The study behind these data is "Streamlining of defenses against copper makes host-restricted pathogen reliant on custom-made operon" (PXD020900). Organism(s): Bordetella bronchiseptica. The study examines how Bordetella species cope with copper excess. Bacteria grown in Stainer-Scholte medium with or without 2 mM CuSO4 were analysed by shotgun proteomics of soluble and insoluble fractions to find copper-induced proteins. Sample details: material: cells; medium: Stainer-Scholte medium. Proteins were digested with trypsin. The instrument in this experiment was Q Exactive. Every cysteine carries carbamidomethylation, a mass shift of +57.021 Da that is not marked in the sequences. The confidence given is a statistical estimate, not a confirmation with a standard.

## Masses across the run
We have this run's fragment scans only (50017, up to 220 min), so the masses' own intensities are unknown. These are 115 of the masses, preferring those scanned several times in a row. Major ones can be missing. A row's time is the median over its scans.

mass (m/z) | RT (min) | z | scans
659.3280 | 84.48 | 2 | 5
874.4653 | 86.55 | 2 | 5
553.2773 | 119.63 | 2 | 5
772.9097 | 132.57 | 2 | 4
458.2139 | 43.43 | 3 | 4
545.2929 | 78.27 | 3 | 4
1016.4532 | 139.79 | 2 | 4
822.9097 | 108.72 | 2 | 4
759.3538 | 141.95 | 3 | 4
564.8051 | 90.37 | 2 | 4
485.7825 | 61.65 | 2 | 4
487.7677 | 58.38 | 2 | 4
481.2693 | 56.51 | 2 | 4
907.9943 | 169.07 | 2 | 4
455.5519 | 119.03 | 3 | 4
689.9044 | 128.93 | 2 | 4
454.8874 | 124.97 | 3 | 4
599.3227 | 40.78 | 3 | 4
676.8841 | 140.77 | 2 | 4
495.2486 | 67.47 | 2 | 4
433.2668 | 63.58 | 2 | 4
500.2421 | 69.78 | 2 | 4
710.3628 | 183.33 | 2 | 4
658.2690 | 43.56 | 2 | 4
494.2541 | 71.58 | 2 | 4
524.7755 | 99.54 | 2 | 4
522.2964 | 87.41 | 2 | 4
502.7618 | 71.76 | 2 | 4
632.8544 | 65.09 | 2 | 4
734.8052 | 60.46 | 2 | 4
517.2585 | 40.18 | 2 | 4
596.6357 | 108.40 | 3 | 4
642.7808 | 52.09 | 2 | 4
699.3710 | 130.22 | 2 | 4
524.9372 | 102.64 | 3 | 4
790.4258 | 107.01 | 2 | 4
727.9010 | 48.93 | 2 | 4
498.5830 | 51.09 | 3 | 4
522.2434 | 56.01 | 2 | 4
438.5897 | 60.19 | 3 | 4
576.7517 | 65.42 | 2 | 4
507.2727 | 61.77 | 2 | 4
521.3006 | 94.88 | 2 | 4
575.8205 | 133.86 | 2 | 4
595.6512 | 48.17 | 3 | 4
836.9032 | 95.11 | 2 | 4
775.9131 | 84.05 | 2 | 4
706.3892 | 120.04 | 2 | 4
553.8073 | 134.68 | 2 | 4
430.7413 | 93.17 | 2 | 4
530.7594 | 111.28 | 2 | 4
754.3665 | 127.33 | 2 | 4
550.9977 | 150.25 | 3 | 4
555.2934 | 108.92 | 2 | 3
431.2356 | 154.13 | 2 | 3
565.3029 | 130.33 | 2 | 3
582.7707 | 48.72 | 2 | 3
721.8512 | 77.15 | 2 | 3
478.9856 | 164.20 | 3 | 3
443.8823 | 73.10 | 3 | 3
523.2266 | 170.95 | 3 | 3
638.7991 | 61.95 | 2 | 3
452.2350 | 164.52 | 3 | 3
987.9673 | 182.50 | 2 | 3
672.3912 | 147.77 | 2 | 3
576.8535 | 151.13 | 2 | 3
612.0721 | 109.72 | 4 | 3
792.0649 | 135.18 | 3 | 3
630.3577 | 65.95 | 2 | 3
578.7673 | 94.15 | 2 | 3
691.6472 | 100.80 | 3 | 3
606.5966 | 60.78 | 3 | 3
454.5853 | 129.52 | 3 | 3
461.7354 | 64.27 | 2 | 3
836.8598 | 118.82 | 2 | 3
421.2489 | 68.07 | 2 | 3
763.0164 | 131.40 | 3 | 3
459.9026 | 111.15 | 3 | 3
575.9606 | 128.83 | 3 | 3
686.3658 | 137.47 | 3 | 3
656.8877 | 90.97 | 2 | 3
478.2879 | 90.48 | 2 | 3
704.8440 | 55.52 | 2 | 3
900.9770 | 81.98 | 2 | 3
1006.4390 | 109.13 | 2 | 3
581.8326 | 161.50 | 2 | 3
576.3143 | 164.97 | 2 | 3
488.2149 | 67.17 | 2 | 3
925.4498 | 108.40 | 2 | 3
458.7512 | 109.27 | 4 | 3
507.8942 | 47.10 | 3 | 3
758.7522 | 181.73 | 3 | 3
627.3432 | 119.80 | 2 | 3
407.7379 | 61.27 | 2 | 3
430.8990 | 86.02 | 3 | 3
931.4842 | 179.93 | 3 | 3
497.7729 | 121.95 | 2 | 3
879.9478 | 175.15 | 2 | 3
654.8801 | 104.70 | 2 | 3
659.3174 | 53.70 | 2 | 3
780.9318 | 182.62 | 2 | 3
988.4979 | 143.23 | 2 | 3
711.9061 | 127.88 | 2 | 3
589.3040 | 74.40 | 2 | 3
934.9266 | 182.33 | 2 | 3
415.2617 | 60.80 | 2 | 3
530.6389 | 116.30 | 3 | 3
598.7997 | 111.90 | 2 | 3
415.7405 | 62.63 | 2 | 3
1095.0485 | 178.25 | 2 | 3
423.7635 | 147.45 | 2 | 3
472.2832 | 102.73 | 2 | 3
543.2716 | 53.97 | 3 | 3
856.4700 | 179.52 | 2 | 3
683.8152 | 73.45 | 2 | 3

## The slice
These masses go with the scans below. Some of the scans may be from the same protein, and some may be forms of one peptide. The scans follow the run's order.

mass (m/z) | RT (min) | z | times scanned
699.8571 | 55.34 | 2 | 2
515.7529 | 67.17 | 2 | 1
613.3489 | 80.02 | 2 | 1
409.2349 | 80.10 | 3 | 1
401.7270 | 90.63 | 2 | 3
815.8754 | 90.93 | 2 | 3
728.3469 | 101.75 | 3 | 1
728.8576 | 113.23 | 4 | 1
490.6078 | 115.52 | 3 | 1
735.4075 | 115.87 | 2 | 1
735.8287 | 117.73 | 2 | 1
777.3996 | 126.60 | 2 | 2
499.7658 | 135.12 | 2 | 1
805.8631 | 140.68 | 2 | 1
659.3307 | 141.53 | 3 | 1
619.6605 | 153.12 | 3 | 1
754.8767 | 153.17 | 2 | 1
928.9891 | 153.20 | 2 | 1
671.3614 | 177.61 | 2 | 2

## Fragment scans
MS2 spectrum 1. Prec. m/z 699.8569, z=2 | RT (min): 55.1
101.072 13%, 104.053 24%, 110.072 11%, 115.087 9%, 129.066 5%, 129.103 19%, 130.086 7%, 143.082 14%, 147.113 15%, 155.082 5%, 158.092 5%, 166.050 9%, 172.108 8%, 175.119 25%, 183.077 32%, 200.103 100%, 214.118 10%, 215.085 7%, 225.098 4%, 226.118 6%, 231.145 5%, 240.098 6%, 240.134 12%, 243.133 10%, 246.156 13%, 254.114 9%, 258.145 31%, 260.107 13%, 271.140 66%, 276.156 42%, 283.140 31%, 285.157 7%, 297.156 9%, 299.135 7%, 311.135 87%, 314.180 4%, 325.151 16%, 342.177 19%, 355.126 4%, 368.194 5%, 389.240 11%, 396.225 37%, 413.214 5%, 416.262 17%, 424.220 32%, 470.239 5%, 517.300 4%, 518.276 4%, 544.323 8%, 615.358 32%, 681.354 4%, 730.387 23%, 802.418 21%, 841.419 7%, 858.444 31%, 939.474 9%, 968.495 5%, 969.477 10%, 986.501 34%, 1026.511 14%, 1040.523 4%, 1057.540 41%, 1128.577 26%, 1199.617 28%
Top candidate: AQAAAQQDAQGLAR (99%)
Protein: Chromosome partition protein Smc (smc, A0ABR4RM07)
Interpreted peaks:
  200.10 b2
  271.14 b3
  1057.54 y10
  986.50 y9
  183.08 b2-NH3
  615.36 y6
  858.44 y8
  1199.62 y12
  1128.58 y11
  175.12 y1
  730.39 y7
  342.18 b4
  416.26 y4
  325.15 b4-NH3
  143.08 internal AA
  246.16 y2
  101.07 immonium Q
  214.12 internal AAA
  969.48 y9-NH3
  115.09 internal AA-CO
  254.11 b3-NH3
  172.11 a2
  544.32 y5
  841.42 y8-NH3
  413.21 b5
  968.50 y9-H2O
  158.09 y1-NH3
  314.18 a4

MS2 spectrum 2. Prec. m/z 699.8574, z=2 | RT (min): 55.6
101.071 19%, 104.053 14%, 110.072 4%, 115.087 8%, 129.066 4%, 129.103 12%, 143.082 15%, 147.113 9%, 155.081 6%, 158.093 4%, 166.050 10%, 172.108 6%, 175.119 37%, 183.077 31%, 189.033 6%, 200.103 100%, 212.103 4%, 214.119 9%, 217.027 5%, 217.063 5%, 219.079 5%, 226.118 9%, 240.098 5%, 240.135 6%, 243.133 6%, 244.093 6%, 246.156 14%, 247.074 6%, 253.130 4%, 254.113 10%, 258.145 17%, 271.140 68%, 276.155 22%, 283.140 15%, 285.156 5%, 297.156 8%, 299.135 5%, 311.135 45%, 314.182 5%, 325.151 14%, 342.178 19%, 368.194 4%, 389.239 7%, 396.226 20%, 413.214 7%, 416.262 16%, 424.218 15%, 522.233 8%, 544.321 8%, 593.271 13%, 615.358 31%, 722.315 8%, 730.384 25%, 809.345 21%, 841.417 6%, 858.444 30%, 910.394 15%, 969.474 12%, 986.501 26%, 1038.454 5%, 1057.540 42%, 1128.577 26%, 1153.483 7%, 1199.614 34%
The same precursor as scan 1. The peaks in common include that scan's y5, y6, y7, y8, y9, y10, y11 and y12.
Top candidate: AQAAAQQDAQGLAR (99%)
Protein: Chromosome partition protein Smc (smc, A0ABR4RM07)
Interpreted peaks:
  200.10 b2
  271.14 b3
  1057.54 y10
  175.12 y1
  1199.61 y12
  615.36 y6
  183.08 b2-NH3
  858.44 y8
  986.50 y9
  1128.58 y11
  730.38 y7
  342.18 b4
  101.07 immonium Q
  416.26 y4
  143.08 internal AA
  325.15 b4-NH3
  246.16 y2
  969.47 y9-NH3
  254.11 b3-NH3
  214.12 internal AAA
  115.09 internal AA-CO
  544.32 y5
  413.21 b5
  841.42 y8-NH3
  244.09 internal QD
  172.11 a2
  314.18 a4
  158.09 y1-NH3
  253.13 b3-H2O
Apparently also in the isolation window: MDDQTSEASMER, 2+, precursor 700.28. Ions: b2 247.07, y4 522.23, y5 593.27, y6 722.32, y7 809.35, y8 910.39, y9 1038.45, y10 1153.48

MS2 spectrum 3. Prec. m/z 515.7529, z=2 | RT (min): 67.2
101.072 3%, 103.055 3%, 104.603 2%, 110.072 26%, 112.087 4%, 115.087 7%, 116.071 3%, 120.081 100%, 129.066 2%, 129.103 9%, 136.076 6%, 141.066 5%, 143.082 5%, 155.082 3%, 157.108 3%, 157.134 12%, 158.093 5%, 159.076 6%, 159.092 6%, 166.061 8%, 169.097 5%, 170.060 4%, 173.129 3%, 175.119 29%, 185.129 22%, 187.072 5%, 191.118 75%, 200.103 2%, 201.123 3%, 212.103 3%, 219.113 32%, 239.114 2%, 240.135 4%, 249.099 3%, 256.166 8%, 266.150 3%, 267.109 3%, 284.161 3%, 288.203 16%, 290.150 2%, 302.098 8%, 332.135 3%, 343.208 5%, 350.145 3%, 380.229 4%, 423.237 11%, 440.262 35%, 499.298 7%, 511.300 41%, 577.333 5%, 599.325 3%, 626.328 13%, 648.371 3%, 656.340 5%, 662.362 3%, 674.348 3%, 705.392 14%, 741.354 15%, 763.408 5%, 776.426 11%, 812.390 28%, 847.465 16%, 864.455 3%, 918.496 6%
Top candidate: AFADDAPPAR (99%)
Protein: Chromosome partition protein Smc (smc, A0ABR4RM07)
Interpreted peaks:
  120.08 immonium F
  191.12 a2
  511.30 y5
  440.26 y4
  219.11 b2
  175.12 y1
  812.39 y8
  741.35 y7
  626.33 y6
  423.24 y4-NH3
  302.10 internal ADD
  159.08 internal AD-CO
  187.07 internal AD
  158.09 y1-NH3
  343.21 y3
  169.10 internal AP
  112.09 immonium R-NH3
  266.15 internal APP
  157.11 y1-H2O
  290.15 b3
Apparently also in the isolation window: IAAAGASTLTR, 2+, precursor 516.30. Ions: b2 185.13, b3 256.17, y5 577.33, y6 648.37, y7 705.39, y8 776.43, y9 847.47, y10 918.50

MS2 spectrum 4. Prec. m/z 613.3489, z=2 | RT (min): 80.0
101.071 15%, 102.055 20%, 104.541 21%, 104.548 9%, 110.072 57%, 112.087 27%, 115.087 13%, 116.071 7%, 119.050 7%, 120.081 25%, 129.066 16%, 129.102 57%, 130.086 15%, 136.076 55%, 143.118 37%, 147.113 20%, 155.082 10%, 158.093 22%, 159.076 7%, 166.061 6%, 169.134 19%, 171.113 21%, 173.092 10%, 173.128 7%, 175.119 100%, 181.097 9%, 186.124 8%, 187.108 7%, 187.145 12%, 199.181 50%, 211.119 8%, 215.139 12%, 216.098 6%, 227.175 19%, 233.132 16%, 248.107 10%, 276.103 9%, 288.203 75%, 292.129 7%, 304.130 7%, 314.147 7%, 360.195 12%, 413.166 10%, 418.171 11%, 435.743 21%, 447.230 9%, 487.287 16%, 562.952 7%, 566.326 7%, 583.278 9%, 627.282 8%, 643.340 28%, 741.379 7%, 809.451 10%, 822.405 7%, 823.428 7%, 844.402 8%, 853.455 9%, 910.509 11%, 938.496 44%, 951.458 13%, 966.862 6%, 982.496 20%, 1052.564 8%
Top candidate: LIEARPEELR (99%)
Protein: Chromosome partition protein Smc (smc, A0ABR4RM07)
Interpreted peaks:
  175.12 y1
  288.20 y2
  199.18 a2
  938.50 b8
  643.34 y5
  112.09 immonium R-NH3
  158.09 y1-NH3
  435.74 y7 2+
  982.50 y8-NH3
  102.06 immonium E
  227.18 b2
  809.45 b7
  853.46 y7-NH3
  566.33 b5-NH3

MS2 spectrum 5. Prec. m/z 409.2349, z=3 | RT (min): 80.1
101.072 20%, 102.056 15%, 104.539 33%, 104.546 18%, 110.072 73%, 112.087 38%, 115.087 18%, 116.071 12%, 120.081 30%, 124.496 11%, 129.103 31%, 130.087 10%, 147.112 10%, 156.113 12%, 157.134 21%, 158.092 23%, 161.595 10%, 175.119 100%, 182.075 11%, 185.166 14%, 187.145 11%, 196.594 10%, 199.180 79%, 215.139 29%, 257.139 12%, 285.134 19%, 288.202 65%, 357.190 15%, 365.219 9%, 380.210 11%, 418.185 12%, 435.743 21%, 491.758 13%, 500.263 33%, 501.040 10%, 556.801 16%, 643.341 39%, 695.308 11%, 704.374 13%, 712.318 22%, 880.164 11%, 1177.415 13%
The same neutral mass as scan 4, at another charge and at about the same time. Recurring here: that scan's y1, y2, y5 and y7 2+.
Top candidate: LIEARPEELR (99%)
Protein: Chromosome partition protein Smc (smc, A0ABR4RM07)
Interpreted peaks:
  175.12 y1
  199.18 a2
  288.20 y2
  643.34 y5
  112.09 immonium R-NH3
  500.26 y8 2+
  158.09 y1-NH3
  435.74 y7 2+
  556.80 y9 2+
  102.06 immonium E
  357.19 internal EAR

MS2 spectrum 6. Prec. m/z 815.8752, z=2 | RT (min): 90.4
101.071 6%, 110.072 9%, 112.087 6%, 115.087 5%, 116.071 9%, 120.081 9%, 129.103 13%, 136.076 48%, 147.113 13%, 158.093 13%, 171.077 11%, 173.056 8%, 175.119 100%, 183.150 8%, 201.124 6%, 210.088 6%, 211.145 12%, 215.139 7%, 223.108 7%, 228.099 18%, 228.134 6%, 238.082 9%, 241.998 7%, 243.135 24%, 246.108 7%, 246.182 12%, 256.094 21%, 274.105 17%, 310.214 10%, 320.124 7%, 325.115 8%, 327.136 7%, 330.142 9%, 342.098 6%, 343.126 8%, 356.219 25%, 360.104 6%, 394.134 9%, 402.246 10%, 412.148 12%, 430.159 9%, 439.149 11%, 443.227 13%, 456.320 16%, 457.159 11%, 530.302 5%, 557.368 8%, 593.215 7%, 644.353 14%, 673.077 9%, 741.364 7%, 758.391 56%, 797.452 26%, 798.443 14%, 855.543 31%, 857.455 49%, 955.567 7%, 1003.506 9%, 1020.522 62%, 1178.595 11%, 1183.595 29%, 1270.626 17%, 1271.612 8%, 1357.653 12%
Top candidate: DGTSSYYVNNQQVR (99%)
Protein: Chromosome partition protein Smc (smc, A0ABR4RM07)
Interpreted peaks:
  175.12 y1
  1020.52 y8
  758.39 y6
  857.46 y7
  136.08 immonium Y
  1183.60 y9
  256.09 b3-H2O
  1270.63 y10
  274.11 b3
  644.35 y5
  158.09 y1-NH3
  1357.65 y11
  402.25 y3
  1003.51 y8-NH3
  430.16 b5-H2O
  343.13 b4-H2O
  173.06 b2
  246.11 a3
  593.22 b6-H2O
  741.36 y6-NH3
  327.14 internal YY
  101.07 immonium Q
  112.09 immonium R-NH3
  228.13 internal QV
  530.30 y4

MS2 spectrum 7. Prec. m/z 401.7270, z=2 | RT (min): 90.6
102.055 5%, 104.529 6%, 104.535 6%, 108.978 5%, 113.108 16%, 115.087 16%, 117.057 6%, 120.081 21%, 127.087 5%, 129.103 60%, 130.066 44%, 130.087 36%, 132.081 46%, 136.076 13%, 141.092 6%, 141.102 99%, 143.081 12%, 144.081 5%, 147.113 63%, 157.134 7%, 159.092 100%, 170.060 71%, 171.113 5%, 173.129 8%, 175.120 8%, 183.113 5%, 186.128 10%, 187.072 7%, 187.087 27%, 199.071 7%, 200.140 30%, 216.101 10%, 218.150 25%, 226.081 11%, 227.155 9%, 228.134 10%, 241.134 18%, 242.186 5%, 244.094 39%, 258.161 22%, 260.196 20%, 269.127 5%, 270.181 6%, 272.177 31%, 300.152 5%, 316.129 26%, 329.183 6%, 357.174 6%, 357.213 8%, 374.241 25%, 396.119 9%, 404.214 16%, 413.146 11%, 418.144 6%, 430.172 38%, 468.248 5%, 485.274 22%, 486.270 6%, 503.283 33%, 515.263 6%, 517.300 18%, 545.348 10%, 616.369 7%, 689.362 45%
Top candidate: WVLGEAK (99%)
Protein: Chromosome partition protein Smc (smc, A0ABR4RM07)
Interpreted peaks:
  159.09 immonium W
  147.11 y1
  129.10 y1-H2O
  130.09 y1-NH3
  200.14 y2-H2O
  218.15 y2
  258.16 a2
  517.30 y5
  404.21 y4
  616.37 y6
  270.18 internal VLG
  329.18 y3-H2O
  102.06 immonium E

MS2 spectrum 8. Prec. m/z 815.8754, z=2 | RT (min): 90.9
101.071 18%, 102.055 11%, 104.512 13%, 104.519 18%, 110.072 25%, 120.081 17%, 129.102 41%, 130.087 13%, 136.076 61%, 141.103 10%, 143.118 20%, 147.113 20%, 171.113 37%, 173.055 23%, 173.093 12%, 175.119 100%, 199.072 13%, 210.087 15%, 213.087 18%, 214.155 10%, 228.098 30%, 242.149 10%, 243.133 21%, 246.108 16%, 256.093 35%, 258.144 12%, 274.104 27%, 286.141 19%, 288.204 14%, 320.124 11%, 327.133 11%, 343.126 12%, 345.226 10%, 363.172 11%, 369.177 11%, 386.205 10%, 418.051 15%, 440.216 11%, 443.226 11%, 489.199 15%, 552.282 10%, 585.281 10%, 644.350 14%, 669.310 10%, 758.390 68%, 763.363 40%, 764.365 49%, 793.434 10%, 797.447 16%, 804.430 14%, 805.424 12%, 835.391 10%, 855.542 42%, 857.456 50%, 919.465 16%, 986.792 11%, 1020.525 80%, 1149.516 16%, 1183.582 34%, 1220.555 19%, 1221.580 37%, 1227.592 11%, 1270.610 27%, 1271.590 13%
The same precursor as scan 6. Shared peaks include that scan's b3, y1, y5, y6, y7, y8, y9 and y10.
Top candidate: DGTSSYYVNNQQVR (99%)
Protein: Chromosome partition protein Smc (smc, A0ABR4RM07)
Interpreted peaks:
  175.12 y1
  1020.53 y8
  758.39 y6
  136.08 immonium Y
  857.46 y7
  256.09 b3-H2O
  1183.58 y9
  1270.61 y10
  274.10 b3
  173.06 b2
  101.07 immonium Q
  246.11 a3
  644.35 y5
  343.13 b4-H2O

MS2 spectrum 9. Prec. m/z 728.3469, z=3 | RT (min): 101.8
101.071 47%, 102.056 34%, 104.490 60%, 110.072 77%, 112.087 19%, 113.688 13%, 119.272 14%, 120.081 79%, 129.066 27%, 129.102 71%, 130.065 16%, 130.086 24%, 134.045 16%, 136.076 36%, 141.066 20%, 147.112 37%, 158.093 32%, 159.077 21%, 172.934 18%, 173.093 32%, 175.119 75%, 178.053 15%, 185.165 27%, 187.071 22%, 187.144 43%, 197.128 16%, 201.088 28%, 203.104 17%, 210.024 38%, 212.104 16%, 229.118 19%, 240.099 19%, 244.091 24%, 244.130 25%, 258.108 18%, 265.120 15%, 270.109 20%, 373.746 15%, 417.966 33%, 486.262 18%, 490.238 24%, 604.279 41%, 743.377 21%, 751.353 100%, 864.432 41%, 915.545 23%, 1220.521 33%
Top candidate: ASELRGESM[+15.9949]QDVIFNGSGNR (90%)
Protein: Chromosome partition protein Smc (smc, A0ABR4RM07)
Interpreted peaks:
  751.35 y7
  120.08 immonium F
  175.12 y1
  101.07 immonium Q
  604.28 y6
  864.43 y8
  102.06 immonium E
  1220.52 b11
  158.09 y1-NH3
  490.24 y5
  743.38 b7
  159.08 b2
  141.07 b2-H2O
  270.11 b3-H2O
  112.09 immonium R-NH3

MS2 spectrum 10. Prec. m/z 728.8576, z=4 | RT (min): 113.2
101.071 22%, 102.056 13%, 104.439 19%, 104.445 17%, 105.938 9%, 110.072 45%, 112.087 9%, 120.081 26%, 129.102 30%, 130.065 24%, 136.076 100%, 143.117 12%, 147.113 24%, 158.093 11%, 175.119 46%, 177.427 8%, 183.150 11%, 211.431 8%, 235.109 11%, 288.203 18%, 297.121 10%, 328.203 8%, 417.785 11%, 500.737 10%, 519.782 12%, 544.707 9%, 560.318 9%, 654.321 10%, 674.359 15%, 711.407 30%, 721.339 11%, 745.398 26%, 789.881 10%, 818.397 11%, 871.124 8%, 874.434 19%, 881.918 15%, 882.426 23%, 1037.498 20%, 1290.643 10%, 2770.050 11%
Top candidate: RQAHYAASDAVHAAQGQLYEANAQVSR (90%)
Protein: Chromosome partition protein Smc (smc, A0ABR4RM07)
Interpreted peaks:
  136.08 immonium Y
  175.12 y1
  110.07 immonium H
  745.40 y7
  882.43 b17 2+ isotope
  101.07 immonium Q
  1037.50 y9
  874.43 y8
  881.92 b17 2+
  674.36 y6
  102.06 immonium E
  235.11 internal YA
  158.09 y1-NH3
  654.32 b12 2+
  500.74 b9 2+
  560.32 y5
  112.09 immonium R-NH3
  328.20 a3

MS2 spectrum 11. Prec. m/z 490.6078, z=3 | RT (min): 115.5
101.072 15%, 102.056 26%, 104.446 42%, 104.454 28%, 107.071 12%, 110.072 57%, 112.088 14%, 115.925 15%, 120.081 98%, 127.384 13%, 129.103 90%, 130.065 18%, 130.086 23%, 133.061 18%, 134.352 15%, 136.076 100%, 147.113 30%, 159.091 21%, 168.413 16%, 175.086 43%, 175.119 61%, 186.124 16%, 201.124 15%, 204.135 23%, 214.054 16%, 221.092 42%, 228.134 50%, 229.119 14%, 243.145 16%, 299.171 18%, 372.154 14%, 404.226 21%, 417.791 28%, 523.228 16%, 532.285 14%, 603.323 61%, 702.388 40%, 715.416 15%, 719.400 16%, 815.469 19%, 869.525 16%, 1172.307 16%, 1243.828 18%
Top candidate: VEQNLALVAQTQR (99%)
Protein: Chromosome partition protein Smc (smc, A0ABR4RM07)
Interpreted peaks:
  603.32 y5
  175.12 y1
  702.39 y6
  102.06 immonium E
  404.23 y3
  815.47 y7
  101.07 immonium Q
  201.12 a2
  112.09 immonium R-NH3
  532.29 y4
  229.12 b2

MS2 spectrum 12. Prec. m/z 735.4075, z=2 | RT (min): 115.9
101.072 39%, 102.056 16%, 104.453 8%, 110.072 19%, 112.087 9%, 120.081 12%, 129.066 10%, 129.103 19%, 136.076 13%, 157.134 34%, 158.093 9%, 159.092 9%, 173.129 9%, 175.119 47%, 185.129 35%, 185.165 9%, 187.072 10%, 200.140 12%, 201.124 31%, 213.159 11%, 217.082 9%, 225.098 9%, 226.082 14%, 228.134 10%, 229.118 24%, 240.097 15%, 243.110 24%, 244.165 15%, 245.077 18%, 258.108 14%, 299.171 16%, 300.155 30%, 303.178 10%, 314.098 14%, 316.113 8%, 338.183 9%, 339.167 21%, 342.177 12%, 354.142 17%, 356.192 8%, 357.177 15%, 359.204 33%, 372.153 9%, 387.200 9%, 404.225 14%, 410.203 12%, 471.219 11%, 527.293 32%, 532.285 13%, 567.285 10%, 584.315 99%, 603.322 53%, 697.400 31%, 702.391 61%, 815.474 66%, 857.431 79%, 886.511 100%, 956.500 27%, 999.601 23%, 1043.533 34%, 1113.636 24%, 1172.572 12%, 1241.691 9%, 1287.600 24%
Same neutral mass as scan 11, at another charge and at about the same time. Recurring here: scan 11's b2, y1, y3, y4, y5, y6 and y7.
Top candidate: VEQNLALVAQTQR (99%)
Protein: Chromosome partition protein Smc (smc, A0ABR4RM07)
Interpreted peaks:
  886.51 y8
  815.47 y7
  702.39 y6
  603.32 y5
  175.12 y1
  101.07 immonium Q
  201.12 a2
  229.12 b2
  243.11 internal QN
  1113.64 y10
  999.60 y9
  339.17 b3-H2O
  354.14 internal EQN-H2O
  299.17 internal NLA
  102.06 immonium E
  240.10 internal EQ-H2O
  357.18 b3
  258.11 internal EQ
  404.23 y3
  532.29 y4
  200.14 internal NL-CO
  471.22 b4
  213.16 internal LV
  567.29 b5-NH3
  228.13 internal NL
  303.18 y2
  372.15 internal EQN
  185.17 internal LV-CO
  1241.69 y11
  158.09 y1-NH3
  112.09 immonium R-NH3
  387.20 y3-NH3
  356.19 internal QNL
Apparently also in the isolation window: LADESVCIGPAPSR, 2+, precursor 736.36. Ions: b2 185.13, b3 300.16, y3 359.20, y5 527.29, y6 584.32, y7 697.40, y8 857.43, y9 956.50, y10 1043.53, y11 1172.57, y12 1287.60

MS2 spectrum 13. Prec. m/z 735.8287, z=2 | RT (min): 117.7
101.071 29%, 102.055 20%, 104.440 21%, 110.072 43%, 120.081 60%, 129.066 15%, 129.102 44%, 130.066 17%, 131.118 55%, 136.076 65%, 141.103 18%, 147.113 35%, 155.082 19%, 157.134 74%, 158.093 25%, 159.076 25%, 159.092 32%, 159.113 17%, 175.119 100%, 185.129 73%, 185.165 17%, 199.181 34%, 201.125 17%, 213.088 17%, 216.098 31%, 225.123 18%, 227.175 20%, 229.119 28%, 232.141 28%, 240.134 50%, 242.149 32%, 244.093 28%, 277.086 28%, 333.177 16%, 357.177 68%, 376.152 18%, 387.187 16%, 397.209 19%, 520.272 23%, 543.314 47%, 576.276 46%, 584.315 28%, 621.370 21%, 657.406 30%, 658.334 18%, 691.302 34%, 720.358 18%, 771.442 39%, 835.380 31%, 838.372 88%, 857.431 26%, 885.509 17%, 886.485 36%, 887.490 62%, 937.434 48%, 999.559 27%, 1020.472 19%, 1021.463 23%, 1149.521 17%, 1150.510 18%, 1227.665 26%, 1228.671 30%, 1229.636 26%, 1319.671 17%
Top candidate: ASVEM[+15.9949]VFDNTEGR (99%)
Protein: Chromosome partition protein Smc (smc, A0ABR4RM07)
Interpreted peaks:
  175.12 y1
  838.37 y7
  120.08 immonium F
  240.13 b3-H2O
  937.43 y8
  576.28 y5
  691.30 y6
  232.14 y2
  158.09 y1-NH3
  159.08 b2
  102.06 immonium E
  1020.47 y9-CH4SO
  376.15 internal VEM[+15.9949]
  1149.52 y10-CH4SO
  387.19 b4
Apparently also in the isolation window: LQDLLDNPGSLKR, 2+, precursor 734.91. Ions: b2 242.15, b3 357.18, y6 657.41, y9 999.56, y11 1227.67

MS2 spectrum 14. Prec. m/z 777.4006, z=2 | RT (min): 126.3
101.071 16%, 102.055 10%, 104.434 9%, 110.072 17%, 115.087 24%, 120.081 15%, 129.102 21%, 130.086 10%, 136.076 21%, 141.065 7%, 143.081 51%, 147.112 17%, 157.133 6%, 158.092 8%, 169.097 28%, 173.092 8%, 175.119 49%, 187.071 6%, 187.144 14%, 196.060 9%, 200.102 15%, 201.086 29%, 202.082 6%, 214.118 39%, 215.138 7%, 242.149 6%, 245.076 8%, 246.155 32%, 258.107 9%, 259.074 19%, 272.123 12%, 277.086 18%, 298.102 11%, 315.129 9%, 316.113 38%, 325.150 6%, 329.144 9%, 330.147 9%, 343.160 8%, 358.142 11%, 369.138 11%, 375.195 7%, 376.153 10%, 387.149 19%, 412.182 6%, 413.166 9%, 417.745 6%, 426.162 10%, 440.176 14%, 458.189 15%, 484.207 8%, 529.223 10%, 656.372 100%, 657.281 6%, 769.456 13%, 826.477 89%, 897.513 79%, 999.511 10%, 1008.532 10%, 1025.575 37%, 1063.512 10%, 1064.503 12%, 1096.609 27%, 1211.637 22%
Top candidate: AAAEDAQAGLPAIEAR (99%)
Protein: Chromosome partition protein Smc (smc, A0ABR4RM07)
Interpreted peaks:
  656.37 y6
  826.48 y8
  897.51 y9
  143.08 b2
  175.12 y1
  214.12 b3
  316.11 internal AED
  1025.58 y10
  246.16 y2
  201.09 internal AE
  169.10 internal PA
  1096.61 y11
  115.09 a2
  1211.64 y12
  387.15 internal AAED
  101.07 immonium Q
  458.19 b5
  200.10 internal AQ
  440.18 b5-H2O
  769.46 y7
  272.12 internal AAE
  298.10 internal AED-H2O
  102.06 immonium E
  529.22 b6
  315.13 internal DAQ
  158.09 y1-NH3
  173.09 internal AE-CO
  245.08 internal ED
  343.16 b4
  375.20 y3
  187.07 internal DA
  657.28 b7
  242.15 internal AGL
  325.15 b4-H2O

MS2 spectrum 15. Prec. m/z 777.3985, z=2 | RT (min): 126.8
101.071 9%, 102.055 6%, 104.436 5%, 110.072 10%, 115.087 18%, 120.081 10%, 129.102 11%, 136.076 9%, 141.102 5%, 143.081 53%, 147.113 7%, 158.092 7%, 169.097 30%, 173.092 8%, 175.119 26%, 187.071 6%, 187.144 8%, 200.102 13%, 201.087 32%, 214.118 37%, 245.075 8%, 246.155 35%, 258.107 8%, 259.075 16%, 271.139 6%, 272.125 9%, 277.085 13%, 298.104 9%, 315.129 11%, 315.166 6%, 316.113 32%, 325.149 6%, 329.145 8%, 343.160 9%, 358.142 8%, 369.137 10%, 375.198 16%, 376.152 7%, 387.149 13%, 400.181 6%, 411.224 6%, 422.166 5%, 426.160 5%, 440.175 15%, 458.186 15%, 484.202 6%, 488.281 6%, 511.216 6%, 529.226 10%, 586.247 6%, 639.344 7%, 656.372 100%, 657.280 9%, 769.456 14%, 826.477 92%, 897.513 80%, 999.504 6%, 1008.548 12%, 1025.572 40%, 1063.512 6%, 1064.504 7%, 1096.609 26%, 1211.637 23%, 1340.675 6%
Same precursor as scan 14. The peaks in common include scan 14's y3, y6, y7, y8, y9, y10, y11 and y12.
Top candidate: AAAEDAQAGLPAIEAR (99%)
Protein: Chromosome partition protein Smc (smc, A0ABR4RM07)
Interpreted peaks:
  656.37 y6
  826.48 y8
  897.51 y9
  143.08 b2
  1025.57 y10
  214.12 b3
  246.16 y2
  316.11 internal AED
  201.09 internal AE
  169.10 internal PA
  1096.61 y11
  175.12 y1
  1211.64 y12
  115.09 a2
  375.20 y3
  440.18 b5-H2O
  458.19 b5
  769.46 y7
  387.15 internal AAED
  200.10 internal AQ
  1008.55 y10-NH3
  315.13 internal DAQ
  529.23 b6
  101.07 immonium Q
  343.16 b4
  657.28 b7
  272.13 internal AAE
  298.10 internal AED-H2O
  173.09 internal AE-CO
  245.08 internal ED
  639.34 y6-NH3
  158.09 y1-NH3
  511.22 b6-H2O
  187.07 internal DA
  102.06 immonium E
  315.17 a4
  488.28 y4
  1340.68 y13
  271.14 internal AQA
  325.15 b4-H2O
  411.22 internal PAIE
  141.10 internal PA-CO

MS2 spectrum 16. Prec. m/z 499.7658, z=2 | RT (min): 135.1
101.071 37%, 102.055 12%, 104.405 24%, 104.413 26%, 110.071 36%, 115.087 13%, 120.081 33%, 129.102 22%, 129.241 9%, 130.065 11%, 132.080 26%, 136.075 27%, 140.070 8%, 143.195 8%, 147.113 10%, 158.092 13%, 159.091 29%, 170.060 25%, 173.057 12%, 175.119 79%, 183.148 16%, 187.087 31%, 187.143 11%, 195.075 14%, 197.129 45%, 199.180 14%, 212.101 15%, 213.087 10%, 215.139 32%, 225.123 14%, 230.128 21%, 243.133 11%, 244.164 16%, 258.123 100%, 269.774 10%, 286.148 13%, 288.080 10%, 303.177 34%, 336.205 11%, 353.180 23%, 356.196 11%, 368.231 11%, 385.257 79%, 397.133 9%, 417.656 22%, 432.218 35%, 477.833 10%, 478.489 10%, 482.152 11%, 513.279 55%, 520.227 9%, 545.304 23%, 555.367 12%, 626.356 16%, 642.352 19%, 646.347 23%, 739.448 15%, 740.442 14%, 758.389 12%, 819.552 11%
Top candidate: [-17.0265]-QLQTLEQR (99%)
Protein: Chromosome partition protein Smc (smc, A0ABR4RM07)
Interpreted peaks:
  175.12 y1
  197.13 a2
  101.07 immonium Q
  432.22 y3
  303.18 y2
  353.18 b3
  646.35 y5
  545.30 y4
  225.12 b2
  158.09 y1-NH3
  286.15 y2-NH3
  102.06 immonium E

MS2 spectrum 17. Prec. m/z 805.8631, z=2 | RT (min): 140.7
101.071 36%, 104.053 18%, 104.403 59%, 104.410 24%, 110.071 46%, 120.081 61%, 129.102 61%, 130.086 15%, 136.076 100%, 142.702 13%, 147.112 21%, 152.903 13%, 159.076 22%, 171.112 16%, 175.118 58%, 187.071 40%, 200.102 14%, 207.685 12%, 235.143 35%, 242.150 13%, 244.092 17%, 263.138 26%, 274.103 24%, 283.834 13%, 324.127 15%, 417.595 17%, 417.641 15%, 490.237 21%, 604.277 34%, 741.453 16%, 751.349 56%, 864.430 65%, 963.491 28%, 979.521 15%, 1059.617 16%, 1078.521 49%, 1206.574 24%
Against scan 9, this peptide measures about 572.31 Da lighter. Shared peaks include that scan's y1, y5, y6, y7 and y8.
Top candidate: GESMQDVIFNGSGNR (99%)
Protein: Chromosome partition protein Smc (smc, A0ABR4RM07)
Interpreted peaks:
  864.43 y8
  120.08 immonium F
  175.12 y1
  751.35 y7
  1078.52 y10
  187.07 b2
  101.07 immonium Q
  604.28 y6
  963.49 y9
  274.10 b3
  1206.57 y11
  159.08 a2
  490.24 y5
  104.05 immonium M
  244.09 internal QD

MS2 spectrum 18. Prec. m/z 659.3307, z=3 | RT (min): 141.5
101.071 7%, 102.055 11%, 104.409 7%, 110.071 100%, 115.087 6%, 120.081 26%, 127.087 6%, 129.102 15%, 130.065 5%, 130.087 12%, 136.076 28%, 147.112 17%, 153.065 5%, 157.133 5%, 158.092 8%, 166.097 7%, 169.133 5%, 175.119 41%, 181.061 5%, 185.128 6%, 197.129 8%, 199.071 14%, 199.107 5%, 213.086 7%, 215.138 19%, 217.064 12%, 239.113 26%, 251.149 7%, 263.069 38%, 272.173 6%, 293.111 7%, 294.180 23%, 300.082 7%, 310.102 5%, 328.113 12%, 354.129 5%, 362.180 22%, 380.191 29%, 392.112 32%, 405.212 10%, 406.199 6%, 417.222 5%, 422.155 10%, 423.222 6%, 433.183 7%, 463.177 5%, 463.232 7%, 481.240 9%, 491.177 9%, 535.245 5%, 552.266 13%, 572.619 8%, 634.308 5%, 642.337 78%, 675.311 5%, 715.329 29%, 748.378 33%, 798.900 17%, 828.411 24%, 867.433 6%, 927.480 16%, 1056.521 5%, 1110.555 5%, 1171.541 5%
Top candidate: ELHTPDPERLEQLAGDR (90%)
Protein: Chromosome partition protein Smc (smc, A0ABR4RM07)
Interpreted peaks:
  110.07 immonium H
  642.34 y11 2+
  175.12 y1
  748.38 y13 2+
  380.19 b3
  239.11 internal HT
  362.18 b3-H2O
  215.14 a2
  798.90 y14 2+
  102.06 a1
  481.24 b4
  158.09 y1-NH3
  251.15 internal LH
  101.07 immonium Q
  463.23 b4-H2O
  213.09 internal PD
  867.43 y15 2+
  185.13 internal LA
  675.31 b6-H2O
  199.11 internal TP
  157.13 internal LA-CO
Apparently also in the isolation window: M[+15.9949]DEVIYEEFK, 2+, precursor 659.80. Ions: y1 147.11, b2 263.07, y2 294.18, b3 392.11, y3 423.22, b4 491.18, y4 552.27, y5 715.33, y6 828.41, y7 927.48, y8 1056.52

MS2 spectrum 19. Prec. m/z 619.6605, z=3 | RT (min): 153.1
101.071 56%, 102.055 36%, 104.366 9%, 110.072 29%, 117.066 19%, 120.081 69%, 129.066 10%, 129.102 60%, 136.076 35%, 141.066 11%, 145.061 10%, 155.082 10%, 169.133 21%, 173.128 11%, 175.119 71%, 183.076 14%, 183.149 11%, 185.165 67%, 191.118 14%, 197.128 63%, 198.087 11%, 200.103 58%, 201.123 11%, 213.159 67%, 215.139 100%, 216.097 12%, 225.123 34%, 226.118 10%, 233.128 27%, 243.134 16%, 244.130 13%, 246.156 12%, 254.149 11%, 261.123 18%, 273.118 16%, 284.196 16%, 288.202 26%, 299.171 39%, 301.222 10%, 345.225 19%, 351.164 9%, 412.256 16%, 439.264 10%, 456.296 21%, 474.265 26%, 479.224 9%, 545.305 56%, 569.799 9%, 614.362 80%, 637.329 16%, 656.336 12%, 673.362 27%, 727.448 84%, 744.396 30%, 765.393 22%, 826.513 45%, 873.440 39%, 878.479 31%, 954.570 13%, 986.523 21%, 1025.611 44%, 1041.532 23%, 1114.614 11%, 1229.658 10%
Top candidate: ELGSQLDKLEAQAEVAR (99%)
Protein: Chromosome partition protein Smc (smc, A0ABR4RM07)
Interpreted peaks:
  215.14 a2
  175.12 y1
  101.07 immonium Q
  545.31 y5
  873.44 y8
  102.06 a1
  225.12 b2-H2O
  744.40 y7
  673.36 y6
  474.27 y4
  986.52 y9
  345.23 y3
  243.13 b2
  273.12 internal GSQ
  246.16 y2
  656.34 y6-NH3
  1114.61 y10
  1229.66 y11
Apparently also in the isolation window: IVAQVLGTPALR, 2+, precursor 619.38. Ions: b2 213.16, b3 284.20, y2 288.20, b4 412.26, y4 456.30, y6 614.36, y7 727.45, y8 826.51, y9 954.57, y10 1025.61

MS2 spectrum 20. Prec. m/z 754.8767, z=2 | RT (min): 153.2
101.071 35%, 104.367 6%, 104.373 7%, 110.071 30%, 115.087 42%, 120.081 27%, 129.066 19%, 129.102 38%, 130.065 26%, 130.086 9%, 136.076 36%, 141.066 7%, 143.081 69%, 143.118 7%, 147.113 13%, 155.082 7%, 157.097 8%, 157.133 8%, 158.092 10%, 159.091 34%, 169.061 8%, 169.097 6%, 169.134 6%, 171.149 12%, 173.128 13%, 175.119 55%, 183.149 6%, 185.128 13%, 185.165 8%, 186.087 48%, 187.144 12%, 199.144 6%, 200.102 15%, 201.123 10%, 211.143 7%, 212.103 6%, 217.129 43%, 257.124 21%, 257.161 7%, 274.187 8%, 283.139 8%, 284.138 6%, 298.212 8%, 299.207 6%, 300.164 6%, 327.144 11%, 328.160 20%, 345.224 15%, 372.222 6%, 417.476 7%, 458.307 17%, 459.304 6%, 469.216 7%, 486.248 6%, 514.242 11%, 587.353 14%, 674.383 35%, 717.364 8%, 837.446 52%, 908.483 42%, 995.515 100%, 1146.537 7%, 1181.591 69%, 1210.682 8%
Top candidate: AAGQWSAYSEIAVR (99%)
Protein: Chromosome partition protein Smc (smc, A0ABR4RM07)
Interpreted peaks:
  995.52 y9
  1181.59 y10
  143.08 b2
  175.12 y1
  837.45 y7
  186.09 internal GQ
  115.09 a2
  908.48 y8
  136.08 immonium Y
  101.07 immonium Q
  674.38 y6
  159.09 immonium W
  257.12 internal AGQ
  328.16 b4
  129.07 internal AG
  458.31 y4
  345.22 y3
  200.10 b3
  587.35 y5
  185.13 internal IA
  514.24 b5
  158.09 y1-NH3
  157.13 internal IA-CO
  274.19 y2
  257.16 y2-NH3
  300.16 a4
  486.25 a5

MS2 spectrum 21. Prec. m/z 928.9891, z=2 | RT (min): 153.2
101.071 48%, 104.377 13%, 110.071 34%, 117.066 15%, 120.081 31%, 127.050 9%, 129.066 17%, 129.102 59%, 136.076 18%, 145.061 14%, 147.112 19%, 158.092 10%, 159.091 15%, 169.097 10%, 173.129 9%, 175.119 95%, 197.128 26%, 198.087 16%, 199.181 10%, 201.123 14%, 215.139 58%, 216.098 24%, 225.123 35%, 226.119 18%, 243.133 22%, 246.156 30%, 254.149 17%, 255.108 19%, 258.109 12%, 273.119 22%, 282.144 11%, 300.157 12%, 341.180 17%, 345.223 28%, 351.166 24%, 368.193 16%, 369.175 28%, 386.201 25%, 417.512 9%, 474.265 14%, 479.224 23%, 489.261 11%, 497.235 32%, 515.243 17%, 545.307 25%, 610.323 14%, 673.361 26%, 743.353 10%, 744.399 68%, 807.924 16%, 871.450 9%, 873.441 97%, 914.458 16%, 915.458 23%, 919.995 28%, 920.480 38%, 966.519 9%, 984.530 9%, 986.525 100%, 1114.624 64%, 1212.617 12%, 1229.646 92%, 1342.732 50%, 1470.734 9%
The same neutral mass as scan 19, at another charge and at about the same time. Recurring here: that scan's y4, y5, y6, y7, y8, y9, y10 and y11.
Top candidate: ELGSQLDKLEAQAEVAR (99%)
Protein: Chromosome partition protein Smc (smc, A0ABR4RM07)
Interpreted peaks:
  986.53 y9
  873.44 y8
  175.12 y1
  1229.65 y11
  744.40 y7
  1114.62 y10
  215.14 a2
  1342.73 y12
  101.07 immonium Q
  920.48 precursor-NH3 2+
  225.12 b2-H2O
  497.24 b5-H2O
  246.16 y2
  345.22 y3
  920.00 precursor-H2O 2+
  369.18 b4-H2O
  673.36 y6
  386.20 internal LGSQ
  545.31 y5
  216.10 internal SQ
  243.13 b2
  273.12 internal GSQ
  255.11 internal GSQ-H2O
  515.24 b5
  198.09 internal SQ-H2O
  807.92 y15 2+
  117.07 internal GS-CO
  610.32 b6-H2O
  145.06 internal GS
  474.27 y4
  300.16 b3
  1212.62 y11-NH3
  282.14 b3-H2O
  158.09 y1-NH3
  743.35 b7
  966.52 b9-H2O
  871.45 b8
  984.53 b9
  127.05 internal GS-H2O

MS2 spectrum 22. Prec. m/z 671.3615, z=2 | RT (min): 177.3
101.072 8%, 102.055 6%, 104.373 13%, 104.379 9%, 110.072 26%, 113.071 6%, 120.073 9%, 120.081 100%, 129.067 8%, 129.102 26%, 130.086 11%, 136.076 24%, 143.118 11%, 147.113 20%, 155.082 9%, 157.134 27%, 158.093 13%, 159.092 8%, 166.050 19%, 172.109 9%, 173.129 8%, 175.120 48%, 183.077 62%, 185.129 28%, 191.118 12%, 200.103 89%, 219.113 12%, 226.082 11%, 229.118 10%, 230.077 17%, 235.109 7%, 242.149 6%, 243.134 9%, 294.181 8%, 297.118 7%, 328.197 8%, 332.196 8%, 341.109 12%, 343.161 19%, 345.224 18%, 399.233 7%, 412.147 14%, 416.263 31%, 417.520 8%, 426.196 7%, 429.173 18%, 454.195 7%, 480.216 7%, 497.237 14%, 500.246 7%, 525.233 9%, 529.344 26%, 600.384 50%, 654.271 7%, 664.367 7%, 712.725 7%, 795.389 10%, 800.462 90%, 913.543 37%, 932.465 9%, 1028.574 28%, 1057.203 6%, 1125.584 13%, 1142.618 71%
Top candidate: AQNDLEAAIAGLR (99%)
Protein: Chromosome partition protein Smc (smc, A0ABR4RM07)
Interpreted peaks:
  800.46 y8
  200.10 b2
  1142.62 y11
  183.08 b2-NH3
  600.38 y6
  175.12 y1
  913.54 y9
  416.26 y4
  185.13 internal AI
  1028.57 y10
  157.13 internal AI-CO
  529.34 y5
  343.16 internal NDL
  345.22 y3
  429.17 b4
  230.08 internal ND
  412.15 b4-NH3
  158.09 y1-NH3
  1125.58 y11-NH3
  229.12 internal DL
  243.13 internal LE
  525.23 b5-NH3
  172.11 a2
  328.20 y3-NH3
  101.07 immonium Q
  129.07 internal AG
  297.12 b3-NH3
  654.27 b6-NH3
  399.23 y4-NH3
  102.06 immonium E
  242.15 internal IAG

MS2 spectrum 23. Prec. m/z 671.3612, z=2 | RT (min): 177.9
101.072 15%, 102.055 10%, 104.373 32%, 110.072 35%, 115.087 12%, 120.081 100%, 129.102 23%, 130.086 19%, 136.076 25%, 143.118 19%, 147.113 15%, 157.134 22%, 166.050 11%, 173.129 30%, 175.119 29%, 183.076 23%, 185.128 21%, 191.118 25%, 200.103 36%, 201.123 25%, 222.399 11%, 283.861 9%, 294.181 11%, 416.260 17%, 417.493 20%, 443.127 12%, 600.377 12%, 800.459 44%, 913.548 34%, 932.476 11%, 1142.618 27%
The same precursor as scan 22. The peaks in common include that scan's b2, y1, y4, y6, y8, y9 and y11.
Top candidate: AQNDLEAAIAGLR (99%)
Protein: Chromosome partition protein Smc (smc, A0ABR4RM07)
Interpreted peaks:
  800.46 y8
  200.10 b2
  913.55 y9
  175.12 y1
  1142.62 y11
  183.08 b2-NH3
  416.26 y4
  101.07 immonium Q
  600.38 y6
  102.06 immonium E

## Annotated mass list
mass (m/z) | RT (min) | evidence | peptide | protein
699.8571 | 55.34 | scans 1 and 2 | AQAAAQQDAQGLAR | smc
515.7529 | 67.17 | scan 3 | AFADDAPPAR | smc
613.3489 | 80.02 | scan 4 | LIEARPEELR | smc
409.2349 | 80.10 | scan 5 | LIEARPEELR | smc
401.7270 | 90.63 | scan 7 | WVLGEAK | smc
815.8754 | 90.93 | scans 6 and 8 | DGTSSYYVNNQQVR | smc
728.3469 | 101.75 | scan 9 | ASELRGESM[+15.9949]QDVIFNGSGNR | smc
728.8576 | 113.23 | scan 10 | RQAHYAASDAVHAAQGQLYEANAQVSR | smc
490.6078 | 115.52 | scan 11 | VEQNLALVAQTQR | smc
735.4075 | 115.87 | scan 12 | VEQNLALVAQTQR | smc
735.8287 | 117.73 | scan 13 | ASVEM[+15.9949]VFDNTEGR | smc
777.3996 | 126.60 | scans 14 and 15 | AAAEDAQAGLPAIEAR | smc
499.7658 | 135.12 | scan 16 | [-17.0265]-QLQTLEQR | smc
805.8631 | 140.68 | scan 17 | GESMQDVIFNGSGNR | smc
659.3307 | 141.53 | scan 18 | ELHTPDPERLEQLAGDR | smc
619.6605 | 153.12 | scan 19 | ELGSQLDKLEAQAEVAR | smc
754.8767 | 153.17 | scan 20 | AAGQWSAYSEIAVR | smc
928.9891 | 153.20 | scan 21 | ELGSQLDKLEAQAEVAR | smc
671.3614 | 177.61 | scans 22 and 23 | AQNDLEAAIAGLR | smc

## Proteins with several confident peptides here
- Scans 1, 2, 3, 4, 5, 6, 7, 8, 9, 10, 11, 12, 13, 14, 15, 16, 17, 18, 19, 20, 21, 22 and 23: 16 peptides of Chromosome partition protein Smc (smc, A0ABR4RM07). These scans cover residues 97-123, 129-155, 161-174, 203-212, 251-267, 305-317, 327-353, 412-427, 445-457, 462-469, 479-495, 526-539 and 610-619 of its 1226 residues.